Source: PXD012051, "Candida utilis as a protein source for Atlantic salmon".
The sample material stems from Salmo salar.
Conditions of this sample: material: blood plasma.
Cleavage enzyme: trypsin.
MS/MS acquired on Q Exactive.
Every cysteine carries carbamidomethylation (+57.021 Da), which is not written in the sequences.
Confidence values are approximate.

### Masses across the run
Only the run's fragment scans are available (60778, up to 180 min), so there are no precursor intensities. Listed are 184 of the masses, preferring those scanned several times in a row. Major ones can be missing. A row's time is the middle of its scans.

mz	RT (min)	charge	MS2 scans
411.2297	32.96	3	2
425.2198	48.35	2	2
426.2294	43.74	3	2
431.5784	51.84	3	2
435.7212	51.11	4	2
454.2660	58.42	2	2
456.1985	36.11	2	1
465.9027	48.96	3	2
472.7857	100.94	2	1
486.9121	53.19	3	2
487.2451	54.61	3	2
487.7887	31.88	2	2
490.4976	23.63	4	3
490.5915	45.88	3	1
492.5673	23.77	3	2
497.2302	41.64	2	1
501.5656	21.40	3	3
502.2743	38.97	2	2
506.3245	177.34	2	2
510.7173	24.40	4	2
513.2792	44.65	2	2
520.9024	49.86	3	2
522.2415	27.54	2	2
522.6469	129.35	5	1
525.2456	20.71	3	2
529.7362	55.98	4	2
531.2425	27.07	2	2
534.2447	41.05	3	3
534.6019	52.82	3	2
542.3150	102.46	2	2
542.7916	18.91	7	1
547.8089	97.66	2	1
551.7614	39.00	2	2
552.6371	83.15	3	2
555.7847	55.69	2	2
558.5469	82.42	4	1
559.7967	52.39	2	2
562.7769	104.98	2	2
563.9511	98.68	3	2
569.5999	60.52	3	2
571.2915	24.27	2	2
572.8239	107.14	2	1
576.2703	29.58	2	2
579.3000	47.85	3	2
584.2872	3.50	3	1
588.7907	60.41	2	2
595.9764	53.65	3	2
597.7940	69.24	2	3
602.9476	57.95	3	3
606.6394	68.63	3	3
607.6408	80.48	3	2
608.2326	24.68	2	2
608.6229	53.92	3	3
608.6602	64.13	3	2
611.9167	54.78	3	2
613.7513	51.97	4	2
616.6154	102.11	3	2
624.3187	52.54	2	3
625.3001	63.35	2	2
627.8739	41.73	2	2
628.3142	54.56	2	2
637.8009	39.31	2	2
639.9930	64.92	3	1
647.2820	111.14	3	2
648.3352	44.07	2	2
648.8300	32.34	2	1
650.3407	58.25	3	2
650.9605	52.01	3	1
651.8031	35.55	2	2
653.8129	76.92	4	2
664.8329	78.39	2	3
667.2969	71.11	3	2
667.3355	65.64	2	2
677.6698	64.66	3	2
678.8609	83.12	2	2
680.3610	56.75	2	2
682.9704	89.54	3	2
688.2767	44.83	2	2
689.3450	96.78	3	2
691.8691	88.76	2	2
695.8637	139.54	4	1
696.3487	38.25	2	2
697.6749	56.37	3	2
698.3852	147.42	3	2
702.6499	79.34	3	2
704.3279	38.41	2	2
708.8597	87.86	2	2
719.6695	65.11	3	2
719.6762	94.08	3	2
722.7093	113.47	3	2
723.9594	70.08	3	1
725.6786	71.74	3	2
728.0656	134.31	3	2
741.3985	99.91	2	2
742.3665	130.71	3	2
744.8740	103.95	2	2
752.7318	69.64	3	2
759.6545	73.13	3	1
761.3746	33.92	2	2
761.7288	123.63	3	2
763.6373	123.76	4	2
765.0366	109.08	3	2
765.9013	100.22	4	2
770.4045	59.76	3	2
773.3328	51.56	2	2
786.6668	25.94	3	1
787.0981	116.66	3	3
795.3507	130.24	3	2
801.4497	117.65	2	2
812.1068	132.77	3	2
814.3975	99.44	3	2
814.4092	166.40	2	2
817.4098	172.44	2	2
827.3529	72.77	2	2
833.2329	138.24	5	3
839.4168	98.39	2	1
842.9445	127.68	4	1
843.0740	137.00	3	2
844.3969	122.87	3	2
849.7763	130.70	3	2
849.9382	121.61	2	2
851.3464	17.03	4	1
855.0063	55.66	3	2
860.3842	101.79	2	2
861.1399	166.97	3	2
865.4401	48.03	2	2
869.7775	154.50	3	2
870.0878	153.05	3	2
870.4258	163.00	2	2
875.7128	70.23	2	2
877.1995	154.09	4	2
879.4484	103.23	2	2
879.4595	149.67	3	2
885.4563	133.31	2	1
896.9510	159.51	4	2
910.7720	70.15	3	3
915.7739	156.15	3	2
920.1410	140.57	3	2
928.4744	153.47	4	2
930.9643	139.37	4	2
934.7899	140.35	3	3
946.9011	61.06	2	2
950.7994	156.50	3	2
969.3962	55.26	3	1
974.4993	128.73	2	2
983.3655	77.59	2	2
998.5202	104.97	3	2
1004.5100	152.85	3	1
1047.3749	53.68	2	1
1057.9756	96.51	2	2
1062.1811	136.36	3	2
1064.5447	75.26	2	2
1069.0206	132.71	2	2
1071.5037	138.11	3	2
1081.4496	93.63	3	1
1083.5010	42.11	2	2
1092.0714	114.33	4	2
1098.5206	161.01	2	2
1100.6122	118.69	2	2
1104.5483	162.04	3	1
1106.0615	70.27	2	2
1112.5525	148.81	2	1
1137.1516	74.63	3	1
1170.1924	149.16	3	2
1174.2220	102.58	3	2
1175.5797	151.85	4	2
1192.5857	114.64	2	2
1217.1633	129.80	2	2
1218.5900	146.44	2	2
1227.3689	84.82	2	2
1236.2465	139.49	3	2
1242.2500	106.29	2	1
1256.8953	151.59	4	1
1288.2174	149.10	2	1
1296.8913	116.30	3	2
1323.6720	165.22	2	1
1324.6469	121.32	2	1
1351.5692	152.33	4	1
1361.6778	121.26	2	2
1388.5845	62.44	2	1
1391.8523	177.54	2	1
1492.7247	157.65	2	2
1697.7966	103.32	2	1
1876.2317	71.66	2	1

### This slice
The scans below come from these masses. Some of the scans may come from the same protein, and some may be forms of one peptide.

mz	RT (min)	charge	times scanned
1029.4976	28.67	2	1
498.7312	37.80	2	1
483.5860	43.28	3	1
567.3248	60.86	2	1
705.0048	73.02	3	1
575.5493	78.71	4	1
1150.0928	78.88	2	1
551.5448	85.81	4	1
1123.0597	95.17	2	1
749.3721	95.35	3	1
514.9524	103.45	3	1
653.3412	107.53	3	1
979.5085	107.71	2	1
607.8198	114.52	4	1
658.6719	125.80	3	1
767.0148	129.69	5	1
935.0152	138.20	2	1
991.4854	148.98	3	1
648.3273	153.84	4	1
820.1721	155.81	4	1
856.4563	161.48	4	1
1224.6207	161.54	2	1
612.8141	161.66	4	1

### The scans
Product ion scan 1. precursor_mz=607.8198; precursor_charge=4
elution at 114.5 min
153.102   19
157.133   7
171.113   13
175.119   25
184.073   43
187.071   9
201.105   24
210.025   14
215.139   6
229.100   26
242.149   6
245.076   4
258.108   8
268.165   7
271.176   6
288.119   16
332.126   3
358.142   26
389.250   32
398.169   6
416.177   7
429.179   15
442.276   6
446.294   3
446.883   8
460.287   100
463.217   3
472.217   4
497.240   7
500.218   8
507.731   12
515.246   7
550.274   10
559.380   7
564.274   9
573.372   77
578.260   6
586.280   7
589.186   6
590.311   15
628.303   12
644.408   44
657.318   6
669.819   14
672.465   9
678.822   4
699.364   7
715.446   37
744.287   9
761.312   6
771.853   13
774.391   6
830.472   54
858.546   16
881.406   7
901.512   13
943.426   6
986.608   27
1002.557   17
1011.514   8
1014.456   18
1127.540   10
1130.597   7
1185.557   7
Putative IDs:
- GLPMEAAEDKAAIQTADAALATLR picked at isotope +1 (prob. 99%)
Protein: Apolipoprotein B-100 (LOC106571178, A0A1S3M854)
Matched peaks:
y4	460.287
y5	573.372
y8	830.472
y6	644.408
y7	715.446
y3	389.250
internal PME	358.142
internal PM	229.100
y1	175.119
internal PM-CO	201.105
b2-H2O	153.102
y10	1002.557
internal TAD	288.119
internal PMEA	429.179
b2	171.113
y9	901.512
internal AD	187.071
internal PMEAA	500.218
internal ADA	258.108
b3	268.165
internal QTAD	416.177
y2-NH3	271.176
y4-H2O	442.276
internal TL	215.139
internal IQ	242.149
internal ED	245.076
internal MEA	332.126

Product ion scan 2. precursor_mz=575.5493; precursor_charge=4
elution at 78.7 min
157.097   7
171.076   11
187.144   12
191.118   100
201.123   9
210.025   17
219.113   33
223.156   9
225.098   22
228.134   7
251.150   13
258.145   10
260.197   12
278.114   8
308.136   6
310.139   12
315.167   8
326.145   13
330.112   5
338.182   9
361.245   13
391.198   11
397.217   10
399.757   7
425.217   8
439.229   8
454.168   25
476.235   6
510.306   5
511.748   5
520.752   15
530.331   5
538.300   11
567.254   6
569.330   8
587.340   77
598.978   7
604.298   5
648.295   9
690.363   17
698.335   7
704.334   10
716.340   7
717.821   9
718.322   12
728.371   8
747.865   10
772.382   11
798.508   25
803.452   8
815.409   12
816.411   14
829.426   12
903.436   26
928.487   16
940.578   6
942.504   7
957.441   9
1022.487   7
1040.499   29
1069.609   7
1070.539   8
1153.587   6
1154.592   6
Putative IDs:
- AFVTSHIYNIIHSNDPETIK (prob. 90%)
Protein: Apolipoprotein B-100 (LOC106571178, A0A1S3M854)
Matched peaks:
a2	191.118
y5	587.340
b2	219.113
y9	1040.499
y8	903.436
internal HSND	454.168
internal SH	225.098
b12-NH3(2+)	690.363
y9(2+)	520.752
y7	816.411
internal TSH	326.145
y3	361.245
internal HI	251.150
y2	260.197
internal IYN	391.198
y13(2+)	772.382
internal HI-CO	223.156
internal SHI	338.182
internal VT	201.123
y5-H2O	569.330
internal VTSH	425.217
internal YN	278.114
internal TSHI	439.229
internal NI	228.134
y9-H2O	1022.487
y10 iso1	1154.592
internal TSH-H2O	308.136
y10	1153.587
y9-H2O(2+)	511.748

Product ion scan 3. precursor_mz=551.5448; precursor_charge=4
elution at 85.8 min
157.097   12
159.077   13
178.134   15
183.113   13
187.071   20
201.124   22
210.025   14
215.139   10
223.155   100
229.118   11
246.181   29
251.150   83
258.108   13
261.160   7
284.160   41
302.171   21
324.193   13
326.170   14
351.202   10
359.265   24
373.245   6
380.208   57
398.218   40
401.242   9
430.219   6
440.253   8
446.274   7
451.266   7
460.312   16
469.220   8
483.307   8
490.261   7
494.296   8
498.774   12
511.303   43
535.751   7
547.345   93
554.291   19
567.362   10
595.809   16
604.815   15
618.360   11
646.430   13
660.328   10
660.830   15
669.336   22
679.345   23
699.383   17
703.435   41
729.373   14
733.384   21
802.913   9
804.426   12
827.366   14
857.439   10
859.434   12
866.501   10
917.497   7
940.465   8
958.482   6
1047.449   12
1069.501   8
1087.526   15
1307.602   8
Putative IDs:
- HIFLPFSHQTEYGVSTLVK (prob. 99%)
Protein: Apolipoprotein B-100 (LOC106571178, A0A1S3M854)
Matched peaks:
a2	223.155
y5	547.345
b2	251.150
b3-H2O	380.208
b4	511.303
y7	703.435
internal STL-H2O	284.160
b3	398.218
y2	246.181
y3	359.265
b11(2+)	669.336
internal STL	302.171
b9(2+)	554.291
y4	460.312
b10-H2O(2+)	595.809
b11-H2O(2+) iso1	660.830
b10(2+)	604.815
internal GV	157.097
y8	866.501
internal TL	215.139
b11-H2O(2+)	660.328
internal VSTL	401.242
a4	483.307
internal PFSH	469.220
b8(2+)	490.261
internal IF	261.160

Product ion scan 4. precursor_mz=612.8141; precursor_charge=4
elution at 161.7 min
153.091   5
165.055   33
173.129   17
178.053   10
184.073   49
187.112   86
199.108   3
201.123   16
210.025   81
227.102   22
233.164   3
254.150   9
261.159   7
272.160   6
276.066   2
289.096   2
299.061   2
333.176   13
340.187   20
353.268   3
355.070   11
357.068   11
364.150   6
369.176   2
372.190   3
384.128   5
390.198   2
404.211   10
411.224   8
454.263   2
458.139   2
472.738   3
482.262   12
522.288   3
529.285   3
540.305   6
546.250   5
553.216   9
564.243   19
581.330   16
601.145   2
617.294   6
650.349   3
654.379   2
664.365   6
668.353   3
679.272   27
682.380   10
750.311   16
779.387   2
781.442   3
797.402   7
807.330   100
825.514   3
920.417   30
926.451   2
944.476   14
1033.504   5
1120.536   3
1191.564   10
Putative IDs:
- VTPEIAAVSEFLASLLGADCAGEK (prob. 99%)
Protein: Apolipoprotein B-100 (LOC106571178, A0A1S3M854)
Matched peaks:
y8	807.330
y9	920.417
y6	679.272
internal PEI	340.187
y5	564.243
a2	173.129
internal PEIAAV	581.330
b2	201.123
y7	750.311
y3	333.176
internal PEIAA	482.262
y4	404.211
y12	1191.564
b7	682.380
internal LAS-H2O	254.150
internal PEIA	411.224
b5	540.305
internal SEF	364.150
internal LAS	272.160
b7-H2O	664.365
y10	1033.504
b8	781.442
y11	1120.536
b5-H2O	522.288
a7	654.379
internal CAG	289.096

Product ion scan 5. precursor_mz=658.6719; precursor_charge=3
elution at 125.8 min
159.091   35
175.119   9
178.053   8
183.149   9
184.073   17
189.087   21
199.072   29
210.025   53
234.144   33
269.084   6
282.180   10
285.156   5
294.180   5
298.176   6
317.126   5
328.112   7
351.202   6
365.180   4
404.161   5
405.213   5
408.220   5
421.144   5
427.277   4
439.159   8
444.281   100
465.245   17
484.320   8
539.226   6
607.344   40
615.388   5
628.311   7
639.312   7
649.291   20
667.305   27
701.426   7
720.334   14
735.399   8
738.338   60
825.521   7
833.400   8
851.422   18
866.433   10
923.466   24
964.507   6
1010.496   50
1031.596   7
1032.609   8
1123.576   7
Putative IDs:
- DH[Oxidation]TSPLAIISGMQYPLSK (prob. 70%)
Protein: Apolipoprotein B-100 (LOC106571178, A0A1S3M854), if the peptide is right
Matched peaks:
y4	444.281
b7	738.338
y9	1010.496
y5	607.344
y2	234.144
b6	667.305
y8	923.466
internal TS	189.087
b6-H2O	649.291
b8	851.422
b7-H2O	720.334
y7	866.433
internal PLA	282.180
y6	735.399
b4-H2O	439.159
a6	639.312
y10	1123.576
b9	964.507
internal SPL	298.176
b2	269.084
internal SGMQ	404.161
internal GMQ	317.126

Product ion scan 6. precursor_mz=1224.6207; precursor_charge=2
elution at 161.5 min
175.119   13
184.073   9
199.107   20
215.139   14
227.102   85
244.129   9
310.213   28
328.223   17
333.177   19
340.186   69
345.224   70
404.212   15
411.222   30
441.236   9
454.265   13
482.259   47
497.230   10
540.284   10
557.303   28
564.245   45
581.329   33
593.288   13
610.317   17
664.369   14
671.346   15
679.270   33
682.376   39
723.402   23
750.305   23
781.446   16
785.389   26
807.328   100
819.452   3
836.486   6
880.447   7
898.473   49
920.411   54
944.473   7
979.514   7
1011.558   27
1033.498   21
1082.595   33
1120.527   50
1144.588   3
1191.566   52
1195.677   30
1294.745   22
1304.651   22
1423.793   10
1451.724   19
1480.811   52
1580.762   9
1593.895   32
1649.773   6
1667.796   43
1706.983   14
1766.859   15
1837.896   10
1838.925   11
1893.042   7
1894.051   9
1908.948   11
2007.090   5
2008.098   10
Same neutral mass as scan 4, at another charge and at about the same time. Shared peaks include scan 4's y5, y6, y7, y8, y9, y10, y11 and y12.
Putative IDs:
- VTPEIAAVSEFLASLLGADCAGEK (prob. 99%)
Protein: Apolipoprotein B-100 (LOC106571178, A0A1S3M854)
Matched peaks:
y8	807.328
internal PEI	340.186
y9	920.411
y12	1191.566
y11	1120.527
internal PEIAA	482.259
y5	564.245
y16	1667.796
b7	682.376
internal PEIAAV	581.329
y6	679.270
internal PEIA	411.222
y7	750.305
y13	1304.651
y10	1033.498
y14	1451.724
y3	333.177
b8	781.446
y4	404.212
y17	1766.859
b7-H2O	664.369
y19	1908.948
y18	1837.896
y15	1580.762
internal TPEI	441.236
b10-H2O	979.514
y16-H2O	1649.773
b11	1144.588
Probable second peptide in the scan: LLTINGEILGEVLAILNNPDGLR, 2+, precursor 1224.20. Ions: y1 175.119, b3 328.223, y3 345.224, y5 557.303, y6 671.346, y7 785.389, y8 898.473, y9 1011.558, y10 1082.595, y11 1195.677, y12 1294.745, y13 1423.793, y14 1480.811, y15 1593.895, y16 1706.983, y18 1893.042, y19 2007.090

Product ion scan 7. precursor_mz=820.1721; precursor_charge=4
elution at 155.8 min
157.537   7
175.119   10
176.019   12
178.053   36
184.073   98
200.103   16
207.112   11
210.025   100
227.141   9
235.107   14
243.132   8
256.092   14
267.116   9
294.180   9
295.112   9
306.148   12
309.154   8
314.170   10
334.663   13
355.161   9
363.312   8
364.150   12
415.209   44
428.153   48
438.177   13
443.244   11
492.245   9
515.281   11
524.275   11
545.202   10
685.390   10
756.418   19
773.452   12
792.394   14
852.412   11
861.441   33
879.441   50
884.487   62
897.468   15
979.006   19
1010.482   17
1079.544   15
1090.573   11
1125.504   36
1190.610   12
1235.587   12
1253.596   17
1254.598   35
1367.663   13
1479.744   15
Putative IDs:
- GSELKGIAQYAAMYAEILLKDMPTQFMQK picked at isotope +2 (prob. 90%)
Protein: Apolipoprotein B-100 (LOC106571178, A0A1S3M854)
Matched peaks:
b9	884.487
y7	879.441
y9	1125.504
y10 iso1	1254.598
y14(2+)	861.441
b8	756.418
y10	1253.596
y8	1010.482
y18(2+)	1079.544
y12	1479.744
b3-H2O	256.092
y10-H2O	1235.587
b22-NH3(2+)	1190.610
internal YAE	364.150
b10(2+)	524.275
b5	515.281
b7	685.390
internal AEI	314.170

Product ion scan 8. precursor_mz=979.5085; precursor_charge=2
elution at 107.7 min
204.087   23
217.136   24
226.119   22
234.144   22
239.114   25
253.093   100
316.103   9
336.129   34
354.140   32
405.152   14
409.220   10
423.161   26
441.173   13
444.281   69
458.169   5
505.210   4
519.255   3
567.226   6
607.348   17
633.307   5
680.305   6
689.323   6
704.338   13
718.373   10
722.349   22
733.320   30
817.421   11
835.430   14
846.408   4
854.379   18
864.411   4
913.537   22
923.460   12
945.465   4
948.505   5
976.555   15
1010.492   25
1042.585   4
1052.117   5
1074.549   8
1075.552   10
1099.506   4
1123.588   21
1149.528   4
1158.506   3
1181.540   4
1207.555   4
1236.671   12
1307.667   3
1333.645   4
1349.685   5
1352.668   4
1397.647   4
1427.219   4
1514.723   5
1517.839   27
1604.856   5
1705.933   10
Putative IDs:
- DHTSPLAIISGMQYPLSK (prob. 99%)
Protein: Apolipoprotein B-100 (LOC106571178, A0A1S3M854)
Matched peaks:
b2	253.093
y4	444.281
b3-H2O	336.129
b3	354.140
y14	1517.839
b4-H2O	423.161
internal HT	239.114
y9	1010.492
y2	234.144
b7	722.349
y10	1123.588
y5	607.348
b8	835.430
b4	441.173
b7-H2O	704.338
y8	923.460
y11	1236.671
b8-H2O	817.421
y16	1705.933
y6-NH3	718.373
b11-H2O iso1	1075.552
b11-H2O	1074.549
y15	1604.856
b6-H2O	633.307
b14	1514.723
b9	948.505
b13-H2O	1333.645

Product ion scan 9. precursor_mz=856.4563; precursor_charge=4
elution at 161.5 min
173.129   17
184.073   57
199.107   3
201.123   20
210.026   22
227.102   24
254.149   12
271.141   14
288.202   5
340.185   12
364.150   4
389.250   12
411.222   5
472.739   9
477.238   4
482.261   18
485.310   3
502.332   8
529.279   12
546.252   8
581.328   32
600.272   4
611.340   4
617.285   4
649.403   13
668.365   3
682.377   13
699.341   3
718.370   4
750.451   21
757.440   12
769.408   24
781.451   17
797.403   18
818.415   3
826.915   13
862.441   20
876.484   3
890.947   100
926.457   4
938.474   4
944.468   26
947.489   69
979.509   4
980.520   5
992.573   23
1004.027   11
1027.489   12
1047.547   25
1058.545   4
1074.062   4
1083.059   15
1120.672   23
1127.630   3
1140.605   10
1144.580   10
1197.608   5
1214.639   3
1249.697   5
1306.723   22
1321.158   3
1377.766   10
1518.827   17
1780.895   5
Putative IDs:
- VTPEIAAVSEFLASLLGADCAGEKELTFLTLR picked at isotope +1 (prob. 99%)
Protein: Apolipoprotein B-100 (LOC106571178, A0A1S3M854)
Matched peaks:
y16(2+)	890.947
y17(2+)	947.489
internal PEIAAV	581.328
y19(2+)	1047.547
y13(2+)	769.408
internal PE	227.102
y8	992.573
y9	1120.672
y11	1306.723
y6	750.451
b2	201.123
y15(2+)	862.441
internal PEIAA	482.261
a2	173.129
b8	781.451
y20(2+)	1083.059
y14(2+)	826.915
y5	649.403
b7	682.377
y3	389.250
internal PEI	340.185
y18(2+)	1004.027
y12	1377.766
b11	1144.580
y4	502.332
internal PEIA	411.222
y10	1249.697
b10-H2O iso1	980.520
y2	288.202
y16	1780.895
b10-H2O	979.509
y20-H2O(2+)	1074.062
y17-H2O(2+)	938.474
b6	611.340
internal SEF	364.150
y4-NH3	485.310
y24(2+)	1321.158
internal TP	199.107
y14-NH3(2+)	818.415

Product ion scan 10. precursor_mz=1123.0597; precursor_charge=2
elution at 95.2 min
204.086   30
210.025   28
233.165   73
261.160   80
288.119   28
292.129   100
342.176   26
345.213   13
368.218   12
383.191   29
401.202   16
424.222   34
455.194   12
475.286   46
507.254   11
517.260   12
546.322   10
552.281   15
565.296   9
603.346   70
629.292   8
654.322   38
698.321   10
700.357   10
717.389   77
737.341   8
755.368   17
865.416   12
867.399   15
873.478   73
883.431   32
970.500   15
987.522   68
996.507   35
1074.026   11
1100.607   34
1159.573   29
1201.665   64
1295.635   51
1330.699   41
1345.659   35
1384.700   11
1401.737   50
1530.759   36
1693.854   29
Putative IDs:
- FLYQYEAETLNGVNGATNLK (prob. 99%)
Protein: Apolipoprotein B-100 (LOC106571178, A0A1S3M854)
Matched peaks:
internal YQ	292.129
b2	261.160
y7	717.389
y9	873.478
a2	233.165
y6	603.346
y10	987.522
y12	1201.665
y14	1401.737
y4	475.286
y13	1330.699
y15	1530.759
y11	1100.607
b3	424.222
y16	1693.854
internal VNGA	342.176
b4	552.281
y10-NH3	970.500
internal YQY	455.194
y14-NH3	1384.700
y7-NH3	700.357
b5-NH3	698.321
y5	546.322

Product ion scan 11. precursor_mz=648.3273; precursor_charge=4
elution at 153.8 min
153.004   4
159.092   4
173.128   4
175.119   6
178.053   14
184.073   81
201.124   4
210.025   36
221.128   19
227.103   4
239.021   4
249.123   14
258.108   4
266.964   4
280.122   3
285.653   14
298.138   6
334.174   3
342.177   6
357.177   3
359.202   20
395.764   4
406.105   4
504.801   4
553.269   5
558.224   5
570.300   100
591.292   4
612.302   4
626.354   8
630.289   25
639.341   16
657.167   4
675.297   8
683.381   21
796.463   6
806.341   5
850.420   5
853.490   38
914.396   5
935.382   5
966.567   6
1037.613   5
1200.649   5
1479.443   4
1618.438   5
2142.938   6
Putative IDs:
- TFEPEAMEVDAAVYALGLLPNPSR (prob. 99%)
Protein: Apolipoprotein B-100 (LOC106571178, A0A1S3M854)
Matched peaks:
y5	570.300
y8	853.490
y6	683.381
y3	359.202
a2	221.128
y5(2+)	285.653
b2	249.123
b6	675.297
y1	175.119
internal PEA	298.138
y3-NH3	342.177
y9	966.567
y7	796.463
y10	1037.613
y5-NH3	553.269
b7	806.341
internal PEAME	558.224
b8	935.382
internal DAA	258.108
internal EP	227.103
internal AVY	334.174
internal VDAA	357.177

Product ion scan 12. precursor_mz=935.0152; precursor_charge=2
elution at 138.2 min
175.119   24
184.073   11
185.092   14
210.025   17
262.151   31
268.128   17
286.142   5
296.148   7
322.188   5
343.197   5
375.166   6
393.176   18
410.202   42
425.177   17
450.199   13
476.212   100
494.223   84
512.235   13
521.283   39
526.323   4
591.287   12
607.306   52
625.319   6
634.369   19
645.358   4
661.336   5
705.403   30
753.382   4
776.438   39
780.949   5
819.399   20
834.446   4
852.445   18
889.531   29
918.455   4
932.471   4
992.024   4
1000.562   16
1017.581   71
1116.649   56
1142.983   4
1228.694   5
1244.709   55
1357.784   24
Putative IDs:
- [Gln->pyro-Glu]-QPTTTLQVQLAAIQAFR (prob. 99%)
Protein: Apolipoprotein B-100 (LOC106571178, A0A1S3M854)
Matched peaks:
b5-H2O	494.223
y9	1017.581
y10	1116.649
y11	1244.709
b6-H2O	607.306
y7	776.438
y4	521.283
y6	705.403
y8	889.531
y1	175.119
y12	1357.784
y5	634.369
b4-H2O	393.176
b8	852.445
y9-NH3	1000.562
b5	512.235
b6	625.319
y2	322.188
internal TLQ	343.197
b7	753.382

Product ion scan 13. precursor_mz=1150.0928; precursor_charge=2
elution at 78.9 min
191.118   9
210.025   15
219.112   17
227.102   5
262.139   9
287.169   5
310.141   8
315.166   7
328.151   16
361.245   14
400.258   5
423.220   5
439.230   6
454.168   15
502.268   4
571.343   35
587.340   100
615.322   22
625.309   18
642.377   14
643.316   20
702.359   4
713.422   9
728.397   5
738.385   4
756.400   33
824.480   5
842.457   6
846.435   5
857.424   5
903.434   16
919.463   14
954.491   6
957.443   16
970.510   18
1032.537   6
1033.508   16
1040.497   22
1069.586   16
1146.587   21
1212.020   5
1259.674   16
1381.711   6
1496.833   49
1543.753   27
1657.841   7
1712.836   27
Same neutral mass as scan 2, at another charge and at about the same time. The peaks in common include scan 2's b2, y3, y5, y8 and y9.
Putative IDs:
- AFVTSHIYNIIHSNDPETIK (prob. 99%)
Protein: Apolipoprotein B-100 (LOC106571178, A0A1S3M854)
Matched peaks:
y5	587.340
b7	756.400
b15	1712.836
y13	1543.753
y9	1040.497
a6	615.322
b10	1146.587
b6	643.316
b6-H2O	625.309
b2	219.112
y8	903.434
b11	1259.674
b9	1033.508
internal PET	328.151
internal HSND	454.168
y3	361.245
b8	919.463
a2	191.118
internal PET-H2O	310.141
internal TSHI	439.230
internal PE	227.102
y6	702.359
b7-H2O	738.385

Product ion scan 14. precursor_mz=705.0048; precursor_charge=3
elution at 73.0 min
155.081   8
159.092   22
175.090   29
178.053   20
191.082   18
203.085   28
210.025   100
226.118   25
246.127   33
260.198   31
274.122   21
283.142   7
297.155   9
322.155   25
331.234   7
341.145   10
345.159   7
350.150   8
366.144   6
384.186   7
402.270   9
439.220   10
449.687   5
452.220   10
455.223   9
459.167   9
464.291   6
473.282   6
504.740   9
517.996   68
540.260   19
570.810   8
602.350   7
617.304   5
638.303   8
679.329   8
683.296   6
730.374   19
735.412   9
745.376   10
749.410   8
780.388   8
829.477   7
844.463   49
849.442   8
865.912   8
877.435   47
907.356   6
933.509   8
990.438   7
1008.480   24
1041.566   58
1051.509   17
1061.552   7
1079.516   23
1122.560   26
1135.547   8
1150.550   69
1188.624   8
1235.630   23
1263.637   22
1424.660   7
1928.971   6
Putative IDs:
- AMYWAGDKM[Oxidation]PDQVNEVLK picked at isotope +2 (prob. 85%)
Protein: Apolipoprotein B-100 (LOC106571178, A0A1S3M854)
Matched peaks:
y9	1041.566
y2	260.198
a2	175.090
b2	203.085
immonium W	159.092
y14(2+)	780.388
y7	829.477
y5	602.350
b3	366.144

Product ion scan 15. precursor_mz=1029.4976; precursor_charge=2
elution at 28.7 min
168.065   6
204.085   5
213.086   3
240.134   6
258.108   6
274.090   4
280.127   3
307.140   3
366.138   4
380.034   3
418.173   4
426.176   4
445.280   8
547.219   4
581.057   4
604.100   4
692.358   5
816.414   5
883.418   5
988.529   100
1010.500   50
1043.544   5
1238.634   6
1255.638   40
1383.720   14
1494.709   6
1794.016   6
Putative IDs:
- ASMQEQKPDVQEQNAQVK (prob. 90%)
Protein: Apolipoprotein B-100 (LOC106571178, A0A1S3M854)
Matched peaks:
y11	1255.638
y12	1383.720
y4	445.280
y9	1043.544
y12(2+)	692.358
y7	816.414
b4	418.173
b5	547.219

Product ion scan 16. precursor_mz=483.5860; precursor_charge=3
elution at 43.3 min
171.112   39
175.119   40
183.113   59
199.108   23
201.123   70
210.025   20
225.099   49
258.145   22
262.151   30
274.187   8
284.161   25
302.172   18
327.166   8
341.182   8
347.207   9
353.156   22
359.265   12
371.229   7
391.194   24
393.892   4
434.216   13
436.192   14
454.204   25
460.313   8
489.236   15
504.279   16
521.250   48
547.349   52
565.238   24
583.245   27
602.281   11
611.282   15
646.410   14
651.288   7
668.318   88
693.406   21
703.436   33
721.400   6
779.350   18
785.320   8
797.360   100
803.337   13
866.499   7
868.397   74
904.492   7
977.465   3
Against scan 3, this peptide measures about 754.41 Da lighter. Recurring here: scan 3's y3, y4, y5, y7 and y8.
Putative IDs:
- SHQTEYGVSTLVK (prob. 99%)
Protein: Apolipoprotein B-100 (LOC106571178, A0A1S3M854)
Matched peaks:
y5	547.349
b2	225.099
y7	703.436
b5	583.245
b4	454.204
internal STL-H2O	284.161
b5-H2O	565.238
b3	353.156
internal STL	302.172
b4-H2O	436.192
y6	646.410
b7	803.337
y3	359.265
b11(2+)	602.281
y4	460.313
b7-H2O	785.320
y8	866.499

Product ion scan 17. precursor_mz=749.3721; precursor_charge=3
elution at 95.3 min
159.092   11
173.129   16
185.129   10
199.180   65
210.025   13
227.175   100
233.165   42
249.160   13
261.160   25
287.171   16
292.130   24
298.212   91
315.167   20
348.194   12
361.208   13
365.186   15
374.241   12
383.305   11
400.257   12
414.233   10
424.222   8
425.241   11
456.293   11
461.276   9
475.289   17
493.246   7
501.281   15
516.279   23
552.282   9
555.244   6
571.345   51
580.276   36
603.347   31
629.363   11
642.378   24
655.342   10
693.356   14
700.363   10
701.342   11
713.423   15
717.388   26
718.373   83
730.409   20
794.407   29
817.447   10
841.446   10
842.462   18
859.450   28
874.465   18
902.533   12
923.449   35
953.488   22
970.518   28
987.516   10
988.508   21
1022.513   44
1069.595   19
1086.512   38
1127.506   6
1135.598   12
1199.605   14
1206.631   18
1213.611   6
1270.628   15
Compared with scan 10, the neutral mass is about 0.99 Da heavier. The peaks in common include that scan's b2, b3, b4, y4 and y6. Moved by the same mass: that scan's y7 to 718.373, y9 to 874.465, y10 to 988.508.
Putative IDs:
- FLYQYEAETLNGVN[Deamidated]GATNLK (prob. 98%)
Protein: Apolipoprotein B-100 (LOC106571178, A0A1S3M854)
Matched peaks:
y7	718.373
a2	233.165
y6	603.347
b2	261.160
y10	988.508
y9	874.465
y4	475.289
y14-NH3(2+)	693.356
y3	374.241
y7-NH3	701.342
y8	817.447
y7-H2O	700.363
b4	552.282
b3	424.222
b9-H2O	1127.506

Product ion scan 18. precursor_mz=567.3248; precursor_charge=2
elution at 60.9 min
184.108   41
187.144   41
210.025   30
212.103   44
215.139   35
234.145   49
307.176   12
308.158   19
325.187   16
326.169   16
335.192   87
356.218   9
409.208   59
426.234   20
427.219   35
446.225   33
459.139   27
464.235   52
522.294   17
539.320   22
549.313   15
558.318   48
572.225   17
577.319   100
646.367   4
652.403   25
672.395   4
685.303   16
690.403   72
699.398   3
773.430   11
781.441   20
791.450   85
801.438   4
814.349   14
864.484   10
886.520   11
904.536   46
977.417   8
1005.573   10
Putative IDs:
- QTLTLLETSK (prob. 99%)
Protein: Apolipoprotein B-100 (LOC106571178, A0A1S3M854)
Matched peaks:
y5	577.319
y3	335.192
y7	791.450
y6	690.403
y4	464.235
y2	234.145
precursor-H2O(2+)	558.318
y8	904.536
b2-H2O	212.103
internal TL-CO	187.144
b4-NH3	427.219
internal TL	215.139
y4-H2O	446.225
b6-H2O	652.403
b5-H2O	539.320
b4-H2O	426.234
b7-H2O	781.441
b3-NH3	326.169
b3-H2O	325.187
y8-H2O	886.520
y9	1005.573
internal LLE	356.218
y6-H2O	672.395

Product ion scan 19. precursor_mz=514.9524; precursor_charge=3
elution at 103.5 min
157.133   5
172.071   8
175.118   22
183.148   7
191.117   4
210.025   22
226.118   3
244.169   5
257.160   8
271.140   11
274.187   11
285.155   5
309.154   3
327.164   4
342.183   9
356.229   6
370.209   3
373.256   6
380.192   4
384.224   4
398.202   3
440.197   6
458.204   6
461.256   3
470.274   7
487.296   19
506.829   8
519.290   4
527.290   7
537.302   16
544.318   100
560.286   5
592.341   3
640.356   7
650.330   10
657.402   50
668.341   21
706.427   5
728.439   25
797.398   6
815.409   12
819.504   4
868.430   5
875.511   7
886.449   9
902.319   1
Putative IDs:
- [Gln->pyro-Glu]-QSKPIMFALGNVVR (prob. 99%)
Protein: Apolipoprotein B-100 (LOC106571178, A0A1S3M854)
Matched peaks:
y5	544.318
y6	657.402
y7	728.439
y1	175.118
b6	668.341
y4	487.296
b5	537.302
b7	815.409
internal GNV	271.140
y2	274.187
b6-H2O	650.330
internal PIM	342.183
b8	886.449
internal GN	172.071
y2-NH3	257.160
y8	875.511
y5-NH3	527.290
y4-NH3	470.274
b7-H2O	797.398
y3	373.256
y3-NH3	356.229
internal PIMFA	560.286
b8-H2O	868.430
internal LGN	285.155
b5-H2O	519.290
b3	327.164
internal LGNV	384.224
internal GNVV	370.209
b3-H2O	309.154

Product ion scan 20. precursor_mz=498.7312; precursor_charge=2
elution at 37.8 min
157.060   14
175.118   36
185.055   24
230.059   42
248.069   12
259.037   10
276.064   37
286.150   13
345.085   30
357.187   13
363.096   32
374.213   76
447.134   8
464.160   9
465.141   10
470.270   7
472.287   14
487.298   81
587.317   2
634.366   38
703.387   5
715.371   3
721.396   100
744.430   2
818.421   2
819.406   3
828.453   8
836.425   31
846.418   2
Putative IDs:
- CDSFIAQR (prob. 99%)
Protein: Apolipoprotein B-100 (LOC106571178, A0A1S3M854)
Matched peaks:
y6	721.396
y4	487.298
y3	374.213
y5	634.366
b2	276.064
y1	175.118
b3	363.096
y7	836.425
b3-H2O	345.085
y3-NH3	357.187
y2-NH3	286.150
a2	248.069
y4-NH3	470.270
y6-H2O	703.387
y7-H2O	818.421

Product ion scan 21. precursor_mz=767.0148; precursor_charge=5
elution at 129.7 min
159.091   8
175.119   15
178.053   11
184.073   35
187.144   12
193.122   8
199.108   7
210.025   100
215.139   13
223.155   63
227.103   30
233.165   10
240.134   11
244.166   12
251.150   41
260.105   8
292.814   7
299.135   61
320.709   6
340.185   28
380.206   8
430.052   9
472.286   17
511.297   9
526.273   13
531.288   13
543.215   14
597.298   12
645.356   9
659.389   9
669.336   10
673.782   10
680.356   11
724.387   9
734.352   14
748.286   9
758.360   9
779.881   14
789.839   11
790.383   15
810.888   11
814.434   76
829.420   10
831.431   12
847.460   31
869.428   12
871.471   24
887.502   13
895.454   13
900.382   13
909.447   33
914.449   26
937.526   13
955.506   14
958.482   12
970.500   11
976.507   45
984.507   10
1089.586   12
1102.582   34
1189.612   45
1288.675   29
Putative IDs:
- HIFLPFSHQTEYGVSTLVKQTLTLLETSKINER picked at isotope +1 (prob. 85%)
Protein: Apolipoprotein B-100 (LOC106571178, A0A1S3M854)
Matched peaks:
a2	223.155
y8	976.507
b2	251.150
y7	847.460
b16-NH3(2+)	914.449
y1	175.119
y15(2+)	887.502
y4	531.288
y9	1089.586
y8-H2O	958.482
b17-H2O(2+)	970.500
b11(2+)	669.336
y5	659.389
b4	511.297
b3-H2O	380.206

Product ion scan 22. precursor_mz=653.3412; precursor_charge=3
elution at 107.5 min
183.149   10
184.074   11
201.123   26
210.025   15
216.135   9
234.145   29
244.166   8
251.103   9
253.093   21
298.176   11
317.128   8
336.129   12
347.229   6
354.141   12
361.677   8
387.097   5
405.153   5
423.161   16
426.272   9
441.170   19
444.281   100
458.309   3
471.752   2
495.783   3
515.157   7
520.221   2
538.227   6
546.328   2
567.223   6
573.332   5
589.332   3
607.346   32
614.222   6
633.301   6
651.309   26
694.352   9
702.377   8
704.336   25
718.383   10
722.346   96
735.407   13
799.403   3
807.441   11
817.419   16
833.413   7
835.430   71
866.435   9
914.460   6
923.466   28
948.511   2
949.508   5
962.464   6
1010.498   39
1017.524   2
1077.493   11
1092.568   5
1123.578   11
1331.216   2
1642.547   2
The same neutral mass as scan 8, in a different charge state and at about the same time. Shared peaks include that scan's b8, b9, y2, y4, y5, y8, y9 and y10.
Putative IDs:
- DHTSPLAIISGMQYPLSK (prob. 99%)
Protein: Apolipoprotein B-100 (LOC106571178, A0A1S3M854)
Matched peaks:
y4	444.281
b7	722.346
b8	835.430
y9	1010.498
y5	607.346
y2	234.145
y8	923.466
internal IS	201.123
b6	651.309
b7-H2O	704.336
b2	253.093
b4	441.170
b4-H2O	423.161
b8-H2O	817.419
y6	735.407
b3	354.141
b3-H2O	336.129
internal SPL	298.176
y10	1123.578
y6-NH3	718.383
y2-H2O	216.135
a7	694.352
y4-H2O	426.272
b7(2+)	361.677
internal GMQ	317.128
y13-NH3(2+)	702.377
y3	347.229
b6-H2O	633.301
b5	538.227
b11	1092.568
y5-H2O	589.332
b9	948.511
internal MQYP	520.221

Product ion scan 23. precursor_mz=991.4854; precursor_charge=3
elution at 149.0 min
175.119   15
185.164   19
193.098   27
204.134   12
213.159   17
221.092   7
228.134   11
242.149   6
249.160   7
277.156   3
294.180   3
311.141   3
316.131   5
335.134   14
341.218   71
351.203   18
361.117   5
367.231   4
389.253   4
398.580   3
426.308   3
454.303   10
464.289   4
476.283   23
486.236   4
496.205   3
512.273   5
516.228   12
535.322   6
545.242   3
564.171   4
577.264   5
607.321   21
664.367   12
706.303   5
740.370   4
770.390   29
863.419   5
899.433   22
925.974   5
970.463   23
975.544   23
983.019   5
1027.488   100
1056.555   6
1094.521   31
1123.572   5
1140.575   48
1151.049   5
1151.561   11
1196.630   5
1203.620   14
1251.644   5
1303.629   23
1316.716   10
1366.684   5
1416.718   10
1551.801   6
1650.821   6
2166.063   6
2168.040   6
Putative IDs:
- GYNMDIWEIGIEGKDFEPTIEALFGK (prob. 99%)
Protein: Apolipoprotein B-100 (LOC106571178, A0A1S3M854)
Matched peaks:
a2	193.098
y9	975.544
y3	351.203
b3	335.134
y2	204.134
y6	664.367
b2	221.092
y5	535.322
y14	1551.801
y11	1251.644
y12	1366.684
y17(2+)	925.974
y21(2+)	1196.630
y4	464.289
b5-NH3	564.171

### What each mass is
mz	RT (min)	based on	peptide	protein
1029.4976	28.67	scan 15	ASMQEQKPDVQEQNAQVK	Apolipoprotein B-100 (A0A1S3M854)
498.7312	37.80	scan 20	CDSFIAQR	Apolipoprotein B-100 (A0A1S3M854)
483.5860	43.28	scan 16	SHQTEYGVSTLVK	Apolipoprotein B-100 (A0A1S3M854)
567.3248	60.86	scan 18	QTLTLLETSK	Apolipoprotein B-100 (A0A1S3M854)
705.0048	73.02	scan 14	AMYWAGDKM[Oxidation]PDQVNEVLK picked at isotope +2	Apolipoprotein B-100 (A0A1S3M854)
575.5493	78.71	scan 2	AFVTSHIYNIIHSNDPETIK	Apolipoprotein B-100 (A0A1S3M854)
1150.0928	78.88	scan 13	AFVTSHIYNIIHSNDPETIK	Apolipoprotein B-100 (A0A1S3M854)
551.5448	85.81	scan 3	HIFLPFSHQTEYGVSTLVK	Apolipoprotein B-100 (A0A1S3M854)
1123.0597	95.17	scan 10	FLYQYEAETLNGVNGATNLK	Apolipoprotein B-100 (A0A1S3M854)
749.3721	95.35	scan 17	FLYQYEAETLNGVN[Deamidated]GATNLK	Apolipoprotein B-100 (A0A1S3M854)
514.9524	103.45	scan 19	[Gln->pyro-Glu]-QSKPIMFALGNVVR	Apolipoprotein B-100 (A0A1S3M854)
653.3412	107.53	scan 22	DHTSPLAIISGMQYPLSK	Apolipoprotein B-100 (A0A1S3M854)
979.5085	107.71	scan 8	DHTSPLAIISGMQYPLSK	Apolipoprotein B-100 (A0A1S3M854)
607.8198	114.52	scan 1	GLPMEAAEDKAAIQTADAALATLR picked at isotope +1	Apolipoprotein B-100 (A0A1S3M854)
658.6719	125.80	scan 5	DH[Oxidation]TSPLAIISGMQYPLSK (uncertain)	Apolipoprotein B-100 (A0A1S3M854), if the peptide is right
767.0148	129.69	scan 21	HIFLPFSHQTEYGVSTLVKQTLTLLETSKINER picked at isotope +1	Apolipoprotein B-100 (A0A1S3M854)
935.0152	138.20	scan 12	[Gln->pyro-Glu]-QPTTTLQVQLAAIQAFR	Apolipoprotein B-100 (A0A1S3M854)
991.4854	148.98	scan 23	GYNMDIWEIGIEGKDFEPTIEALFGK	Apolipoprotein B-100 (A0A1S3M854)
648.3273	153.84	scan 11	TFEPEAMEVDAAVYALGLLPNPSR	Apolipoprotein B-100 (A0A1S3M854)
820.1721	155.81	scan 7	GSELKGIAQYAAMYAEILLKDMPTQFMQK picked at isotope +2	Apolipoprotein B-100 (A0A1S3M854)
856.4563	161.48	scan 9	VTPEIAAVSEFLASLLGADCAGEKELTFLTLR picked at isotope +1	Apolipoprotein B-100 (A0A1S3M854)
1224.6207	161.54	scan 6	VTPEIAAVSEFLASLLGADCAGEK	Apolipoprotein B-100 (A0A1S3M854)
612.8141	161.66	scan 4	VTPEIAAVSEFLASLLGADCAGEK	Apolipoprotein B-100 (A0A1S3M854)

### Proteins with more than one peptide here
- Scans 1, 2, 3, 4, 6, 7, 8, 9, 10, 11, 12, 13, 14, 15, 16, 17, 18, 19, 20, 21, 22 and 23: 18 peptides of Apolipoprotein B-100 (LOC106571178, A0A1S3M854). These scans cover residues 44-63, 201-226, 254-286, 297-320, 390-413, 427-440, 449-480, 506-522, 573-610, 677-702, 713-730 and 786-814 of its 3313 residues. Scan 5 may belong here too.